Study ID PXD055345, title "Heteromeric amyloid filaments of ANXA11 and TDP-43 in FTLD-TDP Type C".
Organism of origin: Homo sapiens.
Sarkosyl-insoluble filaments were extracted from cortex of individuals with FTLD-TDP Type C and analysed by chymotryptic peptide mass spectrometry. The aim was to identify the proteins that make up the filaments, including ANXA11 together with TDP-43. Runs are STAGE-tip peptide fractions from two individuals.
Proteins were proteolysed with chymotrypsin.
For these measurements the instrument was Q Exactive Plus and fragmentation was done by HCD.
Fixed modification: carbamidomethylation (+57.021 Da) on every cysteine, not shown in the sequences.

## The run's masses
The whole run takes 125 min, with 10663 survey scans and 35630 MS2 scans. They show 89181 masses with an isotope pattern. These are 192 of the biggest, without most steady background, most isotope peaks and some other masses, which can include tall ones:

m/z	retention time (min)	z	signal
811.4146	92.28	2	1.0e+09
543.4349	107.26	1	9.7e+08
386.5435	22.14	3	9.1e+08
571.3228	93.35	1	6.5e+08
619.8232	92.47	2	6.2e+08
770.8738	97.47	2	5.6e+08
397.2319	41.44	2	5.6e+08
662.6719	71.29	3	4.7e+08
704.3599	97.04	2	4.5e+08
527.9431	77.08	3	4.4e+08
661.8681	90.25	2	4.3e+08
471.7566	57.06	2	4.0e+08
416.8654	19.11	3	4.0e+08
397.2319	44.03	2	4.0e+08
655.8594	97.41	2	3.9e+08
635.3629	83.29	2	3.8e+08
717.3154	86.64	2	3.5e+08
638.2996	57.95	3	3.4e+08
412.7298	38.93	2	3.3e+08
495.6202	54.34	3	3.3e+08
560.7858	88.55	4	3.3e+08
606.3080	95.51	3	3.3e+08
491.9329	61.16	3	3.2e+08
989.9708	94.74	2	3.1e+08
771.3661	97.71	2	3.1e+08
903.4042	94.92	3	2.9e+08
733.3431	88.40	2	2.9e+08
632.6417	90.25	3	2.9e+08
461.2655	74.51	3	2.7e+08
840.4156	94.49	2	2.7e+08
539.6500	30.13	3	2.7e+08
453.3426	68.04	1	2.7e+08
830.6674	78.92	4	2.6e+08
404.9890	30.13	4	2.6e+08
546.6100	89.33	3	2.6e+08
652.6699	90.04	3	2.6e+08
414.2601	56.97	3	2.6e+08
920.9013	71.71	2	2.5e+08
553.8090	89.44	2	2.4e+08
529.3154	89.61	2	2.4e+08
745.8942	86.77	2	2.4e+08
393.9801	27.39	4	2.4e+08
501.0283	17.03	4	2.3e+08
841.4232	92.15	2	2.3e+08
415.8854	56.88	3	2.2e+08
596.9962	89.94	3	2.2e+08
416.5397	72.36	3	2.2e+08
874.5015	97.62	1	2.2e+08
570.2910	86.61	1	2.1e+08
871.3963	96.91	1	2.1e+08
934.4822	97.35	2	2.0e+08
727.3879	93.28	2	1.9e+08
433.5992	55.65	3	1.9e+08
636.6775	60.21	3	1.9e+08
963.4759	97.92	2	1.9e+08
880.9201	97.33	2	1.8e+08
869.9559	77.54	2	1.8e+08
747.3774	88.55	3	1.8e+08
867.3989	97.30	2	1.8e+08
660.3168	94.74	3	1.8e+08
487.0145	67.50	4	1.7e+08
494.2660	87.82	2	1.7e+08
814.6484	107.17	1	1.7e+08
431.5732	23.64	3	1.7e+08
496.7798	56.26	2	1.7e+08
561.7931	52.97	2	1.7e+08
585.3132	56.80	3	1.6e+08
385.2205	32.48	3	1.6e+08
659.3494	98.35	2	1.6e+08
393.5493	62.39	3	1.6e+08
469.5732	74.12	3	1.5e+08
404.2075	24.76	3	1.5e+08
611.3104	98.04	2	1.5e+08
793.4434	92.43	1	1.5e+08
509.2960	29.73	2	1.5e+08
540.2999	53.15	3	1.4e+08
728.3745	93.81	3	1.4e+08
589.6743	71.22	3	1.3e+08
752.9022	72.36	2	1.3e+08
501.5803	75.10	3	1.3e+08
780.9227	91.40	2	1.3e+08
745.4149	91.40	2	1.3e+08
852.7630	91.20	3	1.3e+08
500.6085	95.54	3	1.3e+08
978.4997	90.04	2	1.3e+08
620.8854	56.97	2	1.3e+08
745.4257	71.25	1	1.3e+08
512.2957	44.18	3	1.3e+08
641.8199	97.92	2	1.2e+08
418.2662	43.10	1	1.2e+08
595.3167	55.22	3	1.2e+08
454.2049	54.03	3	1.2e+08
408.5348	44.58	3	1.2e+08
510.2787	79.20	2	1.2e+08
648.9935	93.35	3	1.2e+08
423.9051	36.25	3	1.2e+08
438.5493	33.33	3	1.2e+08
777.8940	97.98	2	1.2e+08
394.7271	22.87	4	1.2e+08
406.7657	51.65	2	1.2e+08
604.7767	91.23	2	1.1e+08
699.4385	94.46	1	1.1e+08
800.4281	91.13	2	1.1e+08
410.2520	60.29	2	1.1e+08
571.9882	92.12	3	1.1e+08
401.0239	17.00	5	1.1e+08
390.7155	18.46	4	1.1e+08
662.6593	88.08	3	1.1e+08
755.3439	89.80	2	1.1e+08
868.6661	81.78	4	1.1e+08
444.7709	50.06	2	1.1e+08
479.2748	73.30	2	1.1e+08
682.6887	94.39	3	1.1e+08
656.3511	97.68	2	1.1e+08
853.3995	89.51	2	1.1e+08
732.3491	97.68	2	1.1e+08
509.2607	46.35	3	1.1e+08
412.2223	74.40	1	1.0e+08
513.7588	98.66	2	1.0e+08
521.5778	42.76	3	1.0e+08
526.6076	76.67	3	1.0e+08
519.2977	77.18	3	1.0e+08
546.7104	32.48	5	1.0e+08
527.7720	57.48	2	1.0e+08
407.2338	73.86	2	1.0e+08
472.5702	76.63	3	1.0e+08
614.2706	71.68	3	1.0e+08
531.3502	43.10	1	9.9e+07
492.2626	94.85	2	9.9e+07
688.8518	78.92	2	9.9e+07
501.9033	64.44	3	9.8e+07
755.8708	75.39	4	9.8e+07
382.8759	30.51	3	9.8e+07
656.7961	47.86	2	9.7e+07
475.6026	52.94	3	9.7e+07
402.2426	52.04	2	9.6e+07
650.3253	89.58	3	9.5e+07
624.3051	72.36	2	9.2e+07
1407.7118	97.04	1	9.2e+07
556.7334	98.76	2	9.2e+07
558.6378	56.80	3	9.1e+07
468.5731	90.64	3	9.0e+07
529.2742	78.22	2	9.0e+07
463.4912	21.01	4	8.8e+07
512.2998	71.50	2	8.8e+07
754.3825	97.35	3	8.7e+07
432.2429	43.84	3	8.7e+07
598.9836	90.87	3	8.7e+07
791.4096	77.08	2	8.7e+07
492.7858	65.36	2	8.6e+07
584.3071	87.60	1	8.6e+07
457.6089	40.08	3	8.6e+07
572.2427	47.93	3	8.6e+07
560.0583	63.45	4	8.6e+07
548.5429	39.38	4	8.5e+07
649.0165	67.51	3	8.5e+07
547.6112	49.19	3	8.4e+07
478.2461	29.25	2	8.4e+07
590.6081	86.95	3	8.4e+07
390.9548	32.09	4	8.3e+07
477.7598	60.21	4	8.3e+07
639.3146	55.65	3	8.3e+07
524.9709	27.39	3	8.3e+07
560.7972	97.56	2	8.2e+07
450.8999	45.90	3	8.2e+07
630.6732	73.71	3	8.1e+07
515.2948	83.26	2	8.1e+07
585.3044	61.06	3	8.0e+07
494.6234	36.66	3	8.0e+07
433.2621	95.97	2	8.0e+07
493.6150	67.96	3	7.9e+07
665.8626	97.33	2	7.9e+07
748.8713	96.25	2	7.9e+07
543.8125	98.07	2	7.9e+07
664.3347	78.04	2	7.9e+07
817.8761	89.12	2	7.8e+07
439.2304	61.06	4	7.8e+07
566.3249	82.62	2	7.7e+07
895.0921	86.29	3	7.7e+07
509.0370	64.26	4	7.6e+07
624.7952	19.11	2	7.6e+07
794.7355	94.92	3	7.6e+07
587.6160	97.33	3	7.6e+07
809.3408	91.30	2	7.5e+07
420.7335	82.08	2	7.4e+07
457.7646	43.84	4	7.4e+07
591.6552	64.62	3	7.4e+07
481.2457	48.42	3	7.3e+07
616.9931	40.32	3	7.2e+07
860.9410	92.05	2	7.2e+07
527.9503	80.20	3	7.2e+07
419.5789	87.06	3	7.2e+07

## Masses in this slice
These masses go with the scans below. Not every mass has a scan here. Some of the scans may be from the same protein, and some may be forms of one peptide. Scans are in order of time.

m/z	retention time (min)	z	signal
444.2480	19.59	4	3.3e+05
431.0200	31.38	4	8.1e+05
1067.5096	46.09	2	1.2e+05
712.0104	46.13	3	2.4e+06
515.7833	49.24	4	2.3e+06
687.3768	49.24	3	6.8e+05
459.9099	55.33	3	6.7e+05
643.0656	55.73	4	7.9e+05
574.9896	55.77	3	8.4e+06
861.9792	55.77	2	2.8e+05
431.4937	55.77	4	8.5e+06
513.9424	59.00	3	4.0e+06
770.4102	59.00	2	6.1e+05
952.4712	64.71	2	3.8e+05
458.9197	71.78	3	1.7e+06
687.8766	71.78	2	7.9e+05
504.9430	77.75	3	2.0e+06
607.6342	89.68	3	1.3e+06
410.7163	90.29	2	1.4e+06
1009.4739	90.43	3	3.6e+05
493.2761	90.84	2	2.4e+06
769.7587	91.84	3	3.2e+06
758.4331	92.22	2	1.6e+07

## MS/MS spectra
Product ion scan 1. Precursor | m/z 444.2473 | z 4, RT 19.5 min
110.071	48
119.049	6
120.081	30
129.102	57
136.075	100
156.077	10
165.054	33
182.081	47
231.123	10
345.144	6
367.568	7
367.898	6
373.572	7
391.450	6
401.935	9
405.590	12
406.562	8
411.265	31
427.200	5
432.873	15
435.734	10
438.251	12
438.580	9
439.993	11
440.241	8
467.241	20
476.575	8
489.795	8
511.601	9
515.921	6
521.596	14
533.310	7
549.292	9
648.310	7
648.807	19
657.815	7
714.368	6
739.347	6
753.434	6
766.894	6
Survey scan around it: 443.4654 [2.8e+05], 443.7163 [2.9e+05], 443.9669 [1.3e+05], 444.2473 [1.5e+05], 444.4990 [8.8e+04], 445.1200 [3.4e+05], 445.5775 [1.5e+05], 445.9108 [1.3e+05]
Sequence: KISNEHSPKLQIRSH
Match confidence: good
Source protein: Disks large-associated protein 1 (DLGAP1, O14490)
Peak labels:
110.07 → Imm-H
156.08 → y1
439.99 → precursor-NH3 4+
440.24 → precursor-NH3 4+ 13C
489.80 → y8 2+
511.60 → y13 3+
533.31 → y9 2+
549.29 → y14 3+
753.43 → y6
766.89 → y13 2+

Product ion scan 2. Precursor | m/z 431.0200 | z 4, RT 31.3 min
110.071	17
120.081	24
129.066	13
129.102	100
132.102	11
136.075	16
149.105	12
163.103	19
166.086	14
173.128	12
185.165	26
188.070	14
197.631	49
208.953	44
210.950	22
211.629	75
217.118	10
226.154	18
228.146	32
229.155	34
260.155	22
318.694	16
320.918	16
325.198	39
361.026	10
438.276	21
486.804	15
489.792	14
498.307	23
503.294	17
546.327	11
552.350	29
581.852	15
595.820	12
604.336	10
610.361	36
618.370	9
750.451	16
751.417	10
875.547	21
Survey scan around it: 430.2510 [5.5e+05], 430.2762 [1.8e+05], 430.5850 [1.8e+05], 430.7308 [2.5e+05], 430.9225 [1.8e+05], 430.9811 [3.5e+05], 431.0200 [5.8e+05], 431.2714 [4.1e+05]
Sequence: RAPPPVPKKPAKGPAPL
Match confidence: firm
Source protein: Disks large-associated protein 1 (DLGAP1, O14490)
Peak labels:
132.10 → y1
163.10 → b3 2+
211.63 → b4 2+
228.15 → b2
229.16 → y2
260.16 → b5 2+
325.20 → b3
498.31 → b15 3+
552.35 → y11 2+
618.37 → b6
750.45 → y8

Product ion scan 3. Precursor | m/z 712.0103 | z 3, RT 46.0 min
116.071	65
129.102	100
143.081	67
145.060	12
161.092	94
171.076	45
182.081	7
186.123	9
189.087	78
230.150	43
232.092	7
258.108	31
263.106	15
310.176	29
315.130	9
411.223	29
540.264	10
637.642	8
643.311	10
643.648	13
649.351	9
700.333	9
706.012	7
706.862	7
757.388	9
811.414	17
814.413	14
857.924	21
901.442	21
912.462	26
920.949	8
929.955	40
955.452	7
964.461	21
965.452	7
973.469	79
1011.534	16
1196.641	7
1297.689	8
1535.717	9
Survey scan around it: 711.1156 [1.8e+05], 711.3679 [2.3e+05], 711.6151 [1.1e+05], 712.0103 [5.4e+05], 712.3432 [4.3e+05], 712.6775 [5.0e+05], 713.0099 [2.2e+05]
Sequence: STSGSSNTDTGKVTGTLETKY
Match confidence: firm
Source protein: Non-selective voltage-gated ion channel VDAC2 (VDAC2, P45880)
Peak labels:
145.06 → internal SG
161.09 → a2
171.08 → b2-H2O
182.08 → y1
186.12 → internal GK
189.09 → b2
230.15 → internal TK
232.09 → internal SGS
258.11 → b3-H2O
310.18 → y2
315.13 → b4-H2O
411.22 → y3
540.26 → y4
649.35 → y12 2+
706.01 → precursor-H2O 3+
706.86 → y13 2+
757.39 → y14 2+
811.41 → y7
814.41 → y15 2+
857.92 → y16 2+
901.44 → y17 2+
912.46 → y8
920.95 → y18-H2O 2+
929.96 → y18 2+
964.46 → y19-H2O 2+
973.47 → y19 2+
1011.53 → y9
1196.64 → y11
1297.69 → y12

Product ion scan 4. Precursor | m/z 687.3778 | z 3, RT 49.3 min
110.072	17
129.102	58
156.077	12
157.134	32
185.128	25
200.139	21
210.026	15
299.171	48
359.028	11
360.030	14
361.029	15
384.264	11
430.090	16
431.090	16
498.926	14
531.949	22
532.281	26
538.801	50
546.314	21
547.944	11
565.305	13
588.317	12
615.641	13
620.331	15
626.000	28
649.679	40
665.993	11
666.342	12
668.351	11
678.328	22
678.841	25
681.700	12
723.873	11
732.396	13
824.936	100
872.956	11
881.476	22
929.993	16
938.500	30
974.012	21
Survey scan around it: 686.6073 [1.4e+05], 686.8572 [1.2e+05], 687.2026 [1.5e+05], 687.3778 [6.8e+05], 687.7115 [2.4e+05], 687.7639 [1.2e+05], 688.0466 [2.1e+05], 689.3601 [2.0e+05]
Sequence: LANIGQKEDFEEARKKAL
Match confidence: good
Source protein: Argininosuccinate synthase (ASS1, P00966)
Peak labels:
157.13 → a2
185.13 → b2
200.14 → internal KA
299.17 → b3
546.31 → y9 2+
626.00 → y16 3+
649.68 → y17 3+
668.35 → y11 2+
681.70 → precursor-NH3 3+
732.40 → y12 2+
824.94 → y14 2+
872.96 → y15-NH3 2+
881.48 → y15 2+
929.99 → y16-NH3 2+
938.50 → y16 2+
974.01 → y17 2+

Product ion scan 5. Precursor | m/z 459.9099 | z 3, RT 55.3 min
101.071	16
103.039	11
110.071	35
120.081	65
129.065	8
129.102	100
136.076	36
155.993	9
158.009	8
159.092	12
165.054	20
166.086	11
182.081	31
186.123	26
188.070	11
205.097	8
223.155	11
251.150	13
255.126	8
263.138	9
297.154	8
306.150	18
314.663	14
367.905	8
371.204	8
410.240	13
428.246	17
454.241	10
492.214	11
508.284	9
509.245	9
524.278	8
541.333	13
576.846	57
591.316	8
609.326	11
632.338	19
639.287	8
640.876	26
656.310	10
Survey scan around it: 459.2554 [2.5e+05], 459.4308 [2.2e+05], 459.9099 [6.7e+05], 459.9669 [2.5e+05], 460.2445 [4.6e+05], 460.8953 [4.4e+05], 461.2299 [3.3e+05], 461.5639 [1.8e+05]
Sequence: KDHQFLEGKLY
Match confidence: good
Source protein: NudC domain-containing protein 1 (NUDCD1, Q96RS6)
Peak labels:
101.07 → Imm-Q
110.07 → Imm-H
120.08 → Imm-F
136.08 → Imm-Y
182.08 → y1
255.13 → b4 2+
428.25 → internal LEGK
492.21 → b4-NH3
509.25 → b4
591.32 → y5-H2O
609.33 → y5
639.29 → b5-NH3
656.31 → b5

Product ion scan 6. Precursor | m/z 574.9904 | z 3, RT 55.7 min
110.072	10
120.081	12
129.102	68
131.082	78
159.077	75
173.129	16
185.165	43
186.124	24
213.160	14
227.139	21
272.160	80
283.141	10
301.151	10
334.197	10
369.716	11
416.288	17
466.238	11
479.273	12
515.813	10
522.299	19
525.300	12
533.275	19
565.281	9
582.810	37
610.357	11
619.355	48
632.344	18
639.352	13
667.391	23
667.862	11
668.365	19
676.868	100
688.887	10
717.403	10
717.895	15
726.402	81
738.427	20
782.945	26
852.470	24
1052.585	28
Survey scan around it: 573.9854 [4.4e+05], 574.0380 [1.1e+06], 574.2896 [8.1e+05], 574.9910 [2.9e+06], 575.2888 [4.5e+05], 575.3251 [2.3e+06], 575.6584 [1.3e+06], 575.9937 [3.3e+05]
Sequence: SALVDGKSINAGGHKVGL
Match confidence: good
Source protein: Non-selective voltage-gated ion channel VDAC2 (VDAC2, P45880)
Peak labels:
110.07 → Imm-H
131.08 → a2
159.08 → b2
185.17 → internal LV-CO
186.12 → internal GK
213.16 → internal LV
272.16 → b3
301.15 → internal DGK
334.20 → y7 2+
369.72 → y8 2+
416.29 → y4
522.30 → y16 3+
619.36 → y13 2+
667.39 → y7
667.86 → y14-H2O 2+
676.87 → y14 2+
717.40 → y15-H2O 2+
717.90 → y15-NH3 2+
726.40 → y15 2+
738.43 → y8
782.95 → y16 2+
852.47 → y9
1052.59 → y11

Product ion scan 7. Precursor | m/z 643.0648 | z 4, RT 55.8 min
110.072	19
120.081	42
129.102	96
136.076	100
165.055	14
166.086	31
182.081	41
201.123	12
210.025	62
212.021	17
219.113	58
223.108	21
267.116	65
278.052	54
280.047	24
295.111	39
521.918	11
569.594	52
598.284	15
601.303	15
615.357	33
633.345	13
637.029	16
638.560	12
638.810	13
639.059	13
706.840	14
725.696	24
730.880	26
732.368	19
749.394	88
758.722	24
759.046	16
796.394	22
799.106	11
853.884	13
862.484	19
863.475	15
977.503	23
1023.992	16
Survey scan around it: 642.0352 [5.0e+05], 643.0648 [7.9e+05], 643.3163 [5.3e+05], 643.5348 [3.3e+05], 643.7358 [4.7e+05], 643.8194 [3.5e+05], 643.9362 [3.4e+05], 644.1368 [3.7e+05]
Sequence: YMVKSGLEEKSDSHDIPRVSQY picked at isotope +1
Match confidence: good
Source protein: Heme A synthase COX15 (COX15, Q7KZN9)
Peak labels:
110.07 → Imm-H
136.08 → Imm-Y
182.08 → y1
267.12 → a2
295.11 → b2
569.59 → b15 3+
601.30 → y10 2+
638.56 → precursor-NH3 4+
638.81 → precursor-NH3 4+ 13C
639.06 → precursor-NH3 4+ 13C2
725.70 → y19 3+
732.37 → y6-NH3
749.39 → y6
758.72 → y20 3+
796.39 → b21 3+
853.88 → b15 2+
862.48 → y7
977.50 → y8
1023.99 → y18 2+

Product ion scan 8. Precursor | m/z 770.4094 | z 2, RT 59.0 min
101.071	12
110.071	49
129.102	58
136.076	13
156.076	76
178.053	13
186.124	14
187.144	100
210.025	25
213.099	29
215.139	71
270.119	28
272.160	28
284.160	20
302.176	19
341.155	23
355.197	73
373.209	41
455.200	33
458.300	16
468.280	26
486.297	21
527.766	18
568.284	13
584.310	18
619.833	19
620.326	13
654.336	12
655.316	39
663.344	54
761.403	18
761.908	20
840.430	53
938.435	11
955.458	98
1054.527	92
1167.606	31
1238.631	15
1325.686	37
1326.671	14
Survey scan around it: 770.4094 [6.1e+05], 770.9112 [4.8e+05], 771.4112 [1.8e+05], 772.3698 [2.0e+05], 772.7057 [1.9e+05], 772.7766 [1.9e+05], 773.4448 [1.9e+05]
Sequence: TLSALVDGKSINAGGH
Match confidence: firm
Source protein: Non-selective voltage-gated ion channel VDAC2 (VDAC2, P45880)
Peak labels:
110.07 → Imm-H
156.08 → y1
186.12 → internal GK
187.14 → a2
213.10 → y2
215.14 → b2
270.12 → y3
272.16 → internal LSA
284.16 → b3-H2O
341.16 → y4
355.20 → b4-H2O
373.21 → b4
455.20 → y5
458.30 → a5
468.28 → b5-H2O
486.30 → b5
527.77 → y11 2+
568.28 → y6
584.31 → y12 2+
619.83 → y13 2+
654.34 → y14-H2O 2+
655.32 → y7
663.34 → y14 2+
761.40 → precursor-H2O 2+
761.91 → precursor-H2O 2+ 13C
840.43 → y9
938.44 → y10-NH3
955.46 → y10
1054.53 → y11
1167.61 → y12
1325.69 → y14

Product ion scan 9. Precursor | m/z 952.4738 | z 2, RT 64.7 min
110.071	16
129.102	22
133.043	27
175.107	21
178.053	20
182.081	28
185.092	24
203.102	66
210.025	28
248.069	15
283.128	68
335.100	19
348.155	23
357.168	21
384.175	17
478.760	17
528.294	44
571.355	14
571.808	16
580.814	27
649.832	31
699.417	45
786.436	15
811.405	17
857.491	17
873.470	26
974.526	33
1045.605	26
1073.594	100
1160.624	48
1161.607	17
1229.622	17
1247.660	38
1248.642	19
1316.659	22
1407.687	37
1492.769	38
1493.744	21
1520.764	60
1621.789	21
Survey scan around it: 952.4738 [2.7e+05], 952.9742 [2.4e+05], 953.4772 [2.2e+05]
Sequence: TVRTIQSSTVSSCITTY
Match confidence: firm
Source protein: Disks large-associated protein 1 (DLGAP1, O14490)
Peak labels:
133.04 → Imm-C(cam)
175.11 → internal TT-CO
182.08 → y1
185.09 → internal TT-H2O
203.10 → internal TT
248.07 → internal SC
283.13 → y2
335.10 → internal SSC
384.18 → y3
478.76 → b9-H2O 2+
528.29 → b10-H2O 2+
571.36 → b5
571.81 → b11-H2O 2+
580.81 → b11 2+
699.42 → b6
786.44 → b7
811.41 → b15 2+
873.47 → b8
974.53 → b9
1073.59 → b10
1160.62 → b11
1247.66 → b12
1407.69 → b13
1492.77 → a14
1520.76 → b14
1621.79 → b15

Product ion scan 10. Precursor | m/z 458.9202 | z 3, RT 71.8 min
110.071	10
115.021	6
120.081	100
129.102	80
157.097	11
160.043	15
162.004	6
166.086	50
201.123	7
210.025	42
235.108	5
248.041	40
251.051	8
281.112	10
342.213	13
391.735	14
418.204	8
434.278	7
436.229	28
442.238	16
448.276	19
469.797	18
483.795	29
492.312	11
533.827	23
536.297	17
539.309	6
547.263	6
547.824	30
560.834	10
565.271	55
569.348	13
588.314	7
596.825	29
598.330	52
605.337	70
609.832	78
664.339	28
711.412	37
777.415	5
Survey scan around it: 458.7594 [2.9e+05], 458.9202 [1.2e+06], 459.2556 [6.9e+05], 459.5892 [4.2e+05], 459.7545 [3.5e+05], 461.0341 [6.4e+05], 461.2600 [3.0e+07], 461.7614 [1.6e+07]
Sequence: GVGRIDIVENRF
Match confidence: firm
Source protein: Argininosuccinate synthase (ASS1, P00966)
Peak labels:
120.08 → Imm-F
129.10 → a2
157.10 → b2
166.09 → y1
436.23 → y3
442.24 → internal GRID
547.26 → y4-H2O
565.27 → y4
596.83 → b11-NH3 2+
598.33 → b6
605.34 → b11 2+
609.83 → y10 2+
664.34 → y5
711.41 → b7
777.42 → y6

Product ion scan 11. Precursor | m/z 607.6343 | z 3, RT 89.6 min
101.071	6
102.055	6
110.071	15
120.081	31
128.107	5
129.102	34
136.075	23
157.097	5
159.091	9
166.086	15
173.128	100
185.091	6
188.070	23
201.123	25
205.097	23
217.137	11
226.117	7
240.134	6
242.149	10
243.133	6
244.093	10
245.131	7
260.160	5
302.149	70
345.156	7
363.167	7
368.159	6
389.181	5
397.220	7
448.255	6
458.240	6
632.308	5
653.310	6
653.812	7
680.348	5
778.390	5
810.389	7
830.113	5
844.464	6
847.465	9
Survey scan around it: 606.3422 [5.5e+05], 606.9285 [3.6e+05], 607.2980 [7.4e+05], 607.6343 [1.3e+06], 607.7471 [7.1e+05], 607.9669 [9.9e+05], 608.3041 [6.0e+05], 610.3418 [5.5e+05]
Sequence: SIENISM(ox)KFDELHQL picked at isotope +1
Match confidence: good
Source protein: Disks large-associated protein 1 (DLGAP1, O14490)
Peak labels:
101.07 → Imm-Q
102.06 → Imm-E
110.07 → Imm-H
120.08 → Imm-F
173.13 → a2
201.12 → b2
242.15 → y2-H2O
243.13 → y2-NH3
260.16 → y2
345.16 → internal SM(ox)K-H2O
363.17 → internal SM(ox)K
397.22 → y3
632.31 → y10 2+
778.39 → y13-CH4SO 2+
810.39 → y13 2+

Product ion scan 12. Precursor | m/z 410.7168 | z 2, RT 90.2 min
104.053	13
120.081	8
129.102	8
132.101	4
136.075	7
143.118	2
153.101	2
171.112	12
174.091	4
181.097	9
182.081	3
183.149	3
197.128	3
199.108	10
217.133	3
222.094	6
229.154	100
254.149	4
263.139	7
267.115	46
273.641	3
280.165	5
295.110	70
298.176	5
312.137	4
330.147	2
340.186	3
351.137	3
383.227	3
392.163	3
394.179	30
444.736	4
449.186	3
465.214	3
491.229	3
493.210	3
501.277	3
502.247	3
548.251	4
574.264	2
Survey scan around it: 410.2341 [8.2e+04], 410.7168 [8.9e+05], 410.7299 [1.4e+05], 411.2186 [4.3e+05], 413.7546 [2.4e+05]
Sequence: MYVPTPL
Match confidence: firm
Source protein: Heme A synthase COX15 (COX15, Q7KZN9)
Peak labels:
104.05 → Imm-M
132.10 → y1
136.08 → Imm-Y
171.11 → internal PT-CO
181.10 → internal PT-H2O
197.13 → internal VP
199.11 → internal PT
229.15 → y2
263.14 → internal YV
267.12 → a2
280.17 → internal VPT-H2O
295.11 → b2
298.18 → internal VPT
394.18 → b3
491.23 → b4
574.26 → b5-H2O

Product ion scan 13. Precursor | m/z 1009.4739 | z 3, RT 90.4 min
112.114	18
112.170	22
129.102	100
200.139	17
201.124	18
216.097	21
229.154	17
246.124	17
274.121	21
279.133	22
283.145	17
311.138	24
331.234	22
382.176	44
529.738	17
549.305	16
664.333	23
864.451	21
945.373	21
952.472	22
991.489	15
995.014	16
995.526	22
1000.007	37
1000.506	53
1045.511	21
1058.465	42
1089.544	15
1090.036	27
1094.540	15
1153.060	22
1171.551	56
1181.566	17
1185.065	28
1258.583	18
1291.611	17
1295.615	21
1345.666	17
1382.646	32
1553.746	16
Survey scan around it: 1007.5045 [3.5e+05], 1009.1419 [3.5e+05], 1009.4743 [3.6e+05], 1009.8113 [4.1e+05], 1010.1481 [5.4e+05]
Sequence: MDGQGQRGDIISQSGLSNSTESLDSMKAL picked at isotope +1
Match confidence: tentative
Next best: MDGQGQRGDIISQ(deam)SGLSNSTESLDSMKAL, speculative
Either deamidation, or the instrument picked a heavier isotope.
Source protein: Disks large-associated protein 1 (DLGAP1, O14490)
Peak labels under the best match:
331.23 → y3
529.74 → b10 2+
549.31 → y5
664.33 → y6
864.45 → y8
1058.47 → b10
1094.54 → y10
1171.55 → b11
1181.57 → y11
1258.58 → b12
1295.62 → y12
1382.65 → y13

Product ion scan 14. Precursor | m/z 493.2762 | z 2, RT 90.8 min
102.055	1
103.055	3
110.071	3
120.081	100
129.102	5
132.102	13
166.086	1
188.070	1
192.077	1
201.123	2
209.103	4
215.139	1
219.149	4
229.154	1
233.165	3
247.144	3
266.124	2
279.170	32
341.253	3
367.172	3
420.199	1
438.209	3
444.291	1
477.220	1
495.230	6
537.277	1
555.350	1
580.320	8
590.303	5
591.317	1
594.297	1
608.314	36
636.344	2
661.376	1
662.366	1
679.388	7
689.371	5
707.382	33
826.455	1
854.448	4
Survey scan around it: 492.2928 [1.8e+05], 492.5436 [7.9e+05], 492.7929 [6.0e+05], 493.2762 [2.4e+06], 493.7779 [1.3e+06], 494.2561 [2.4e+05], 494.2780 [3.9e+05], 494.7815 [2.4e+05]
Sequence: AHGTAGLVFL
Match confidence: firm
Source protein: Heme A synthase COX15 (COX15, Q7KZN9)
Peak labels:
110.07 → Imm-H
120.08 → Imm-F
132.10 → y1
209.10 → b2
219.15 → internal VF-CO
247.14 → internal VF
266.12 → b3
279.17 → y2
367.17 → b4
420.20 → b5-H2O
438.21 → b5
477.22 → b6-H2O
495.23 → b6
580.32 → a7
590.30 → b7-H2O
608.31 → b7
679.39 → a8
689.37 → b8-H2O
707.38 → b8
826.46 → a9
854.45 → b9

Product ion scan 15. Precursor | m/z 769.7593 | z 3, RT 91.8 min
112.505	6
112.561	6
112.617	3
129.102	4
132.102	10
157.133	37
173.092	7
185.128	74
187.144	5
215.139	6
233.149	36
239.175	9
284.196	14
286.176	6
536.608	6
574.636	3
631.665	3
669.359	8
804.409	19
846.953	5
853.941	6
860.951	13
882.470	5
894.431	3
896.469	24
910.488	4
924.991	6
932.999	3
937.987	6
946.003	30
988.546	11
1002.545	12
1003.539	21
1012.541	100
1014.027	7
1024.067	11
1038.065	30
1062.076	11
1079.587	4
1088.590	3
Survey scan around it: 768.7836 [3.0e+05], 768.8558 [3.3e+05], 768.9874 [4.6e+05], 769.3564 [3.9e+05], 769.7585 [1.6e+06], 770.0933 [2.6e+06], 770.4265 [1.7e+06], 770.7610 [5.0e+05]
Sequence: ALVPAAEIRAVREESPSNLATL
Match confidence: good
Source protein: Protein HID1 (HID1, Q8IV36)
Peak labels:
132.10 → y1
157.13 → a2
173.09 → internal AT
185.13 → b2
215.14 → y2-H2O
233.15 → y2
284.20 → b3
286.18 → y3-H2O
946.00 → b18 2+
1002.55 → b19 2+
1003.54 → y19-H2O 2+
1012.54 → y19 2+
1038.07 → b20 2+
1062.08 → y20 2+
1079.59 → b21-H2O 2+
1088.59 → b21 2+

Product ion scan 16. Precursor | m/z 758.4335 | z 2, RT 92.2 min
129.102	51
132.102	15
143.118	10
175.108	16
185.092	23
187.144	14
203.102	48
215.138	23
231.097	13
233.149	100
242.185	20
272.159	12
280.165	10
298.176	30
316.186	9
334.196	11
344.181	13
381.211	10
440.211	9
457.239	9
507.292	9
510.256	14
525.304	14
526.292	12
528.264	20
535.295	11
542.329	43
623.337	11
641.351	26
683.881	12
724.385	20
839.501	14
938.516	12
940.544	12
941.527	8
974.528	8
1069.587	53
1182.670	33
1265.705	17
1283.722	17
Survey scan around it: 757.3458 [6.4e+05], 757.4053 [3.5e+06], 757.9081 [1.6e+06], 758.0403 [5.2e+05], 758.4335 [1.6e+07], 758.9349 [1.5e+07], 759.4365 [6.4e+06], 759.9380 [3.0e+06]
Sequence: LKATQPSLTELTTL
Match confidence: firm
Source protein: Disks large-associated protein 1 (DLGAP1, O14490)
Peak labels:
132.10 → y1
175.11 → internal TT-CO
185.09 → internal PS
203.10 → internal TT
215.14 → y2-H2O
231.10 → internal TE
233.15 → y2
242.19 → b2
280.17 → internal PSL-H2O
298.18 → internal PSL
316.19 → y3-H2O
334.20 → y3
344.18 → internal LTE
525.30 → b5-NH3
526.29 → b10-H2O 2+
528.26 → internal PSLTE
535.30 → b10 2+
542.33 → b5
641.35 → internal PSLTEL
683.88 → b13-H2O 2+
839.50 → b8
940.54 → b9
974.53 → y9
1069.59 → b10
1182.67 → b11
1265.71 → b12-H2O
1283.72 → b12

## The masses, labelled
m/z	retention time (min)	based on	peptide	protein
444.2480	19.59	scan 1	KISNEHSPKLQIRSH	DLGAP1
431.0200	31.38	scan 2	RAPPPVPKKPAKGPAPL	DLGAP1
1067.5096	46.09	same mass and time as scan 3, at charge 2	STSGSSNTDTGKVTGTLETKY	VDAC2
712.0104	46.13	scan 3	STSGSSNTDTGKVTGTLETKY	VDAC2
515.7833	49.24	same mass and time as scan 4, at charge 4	LANIGQKEDFEEARKKAL	ASS1
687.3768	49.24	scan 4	LANIGQKEDFEEARKKAL	ASS1
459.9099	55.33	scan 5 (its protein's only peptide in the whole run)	KDHQFLEGKLY	NUDCD1 (rests on one peptide)
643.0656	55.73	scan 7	YMVKSGLEEKSDSHDIPRVSQY picked at isotope +1	COX15
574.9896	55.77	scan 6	SALVDGKSINAGGHKVGL	VDAC2
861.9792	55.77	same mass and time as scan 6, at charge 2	SALVDGKSINAGGHKVGL	VDAC2
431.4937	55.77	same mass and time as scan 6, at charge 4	SALVDGKSINAGGHKVGL	VDAC2
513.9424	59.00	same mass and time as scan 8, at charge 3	TLSALVDGKSINAGGH	VDAC2
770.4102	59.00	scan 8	TLSALVDGKSINAGGH	VDAC2
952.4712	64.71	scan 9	TVRTIQSSTVSSCITTY	DLGAP1
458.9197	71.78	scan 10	GVGRIDIVENRF	ASS1
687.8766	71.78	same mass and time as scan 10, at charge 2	GVGRIDIVENRF	ASS1
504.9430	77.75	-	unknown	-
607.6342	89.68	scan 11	SIENISM(ox)KFDELHQL picked at isotope +1	DLGAP1
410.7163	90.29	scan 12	MYVPTPL	COX15
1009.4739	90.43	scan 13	MDGQGQRGDIISQSGLSNSTESLDSMKAL picked at isotope +1 (uncertain)	DLGAP1
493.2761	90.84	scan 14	AHGTAGLVFL	COX15
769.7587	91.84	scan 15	ALVPAAEIRAVREESPSNLATL	HID1
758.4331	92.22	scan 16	LKATQPSLTELTTL	DLGAP1

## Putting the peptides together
- Scans 1, 2, 9, 11, 13 and 16: 6 peptides of Disks large-associated protein 1 (DLGAP1, O14490). These scans cover residues 377-405, 522-538, 571-599, 880-894 and 911-927 of its 977 residues.
- Scans 3, 6 and 8: 3 peptides of Non-selective voltage-gated ion channel VDAC2 (VDAC2, P45880). These scans cover residues 53-73 and 269-288 of its 294 residues.
- Scans 4 and 10: 2 peptides of Argininosuccinate synthase (ASS1, P00966). These scans cover residues 35-52 and 262-273 of its 412 residues.
- Scans 7, 12 and 14: 3 peptides of Heme A synthase COX15 (COX15, Q7KZN9). These scans cover residues 200-221, 264-273 and 377-383 of its 410 residues.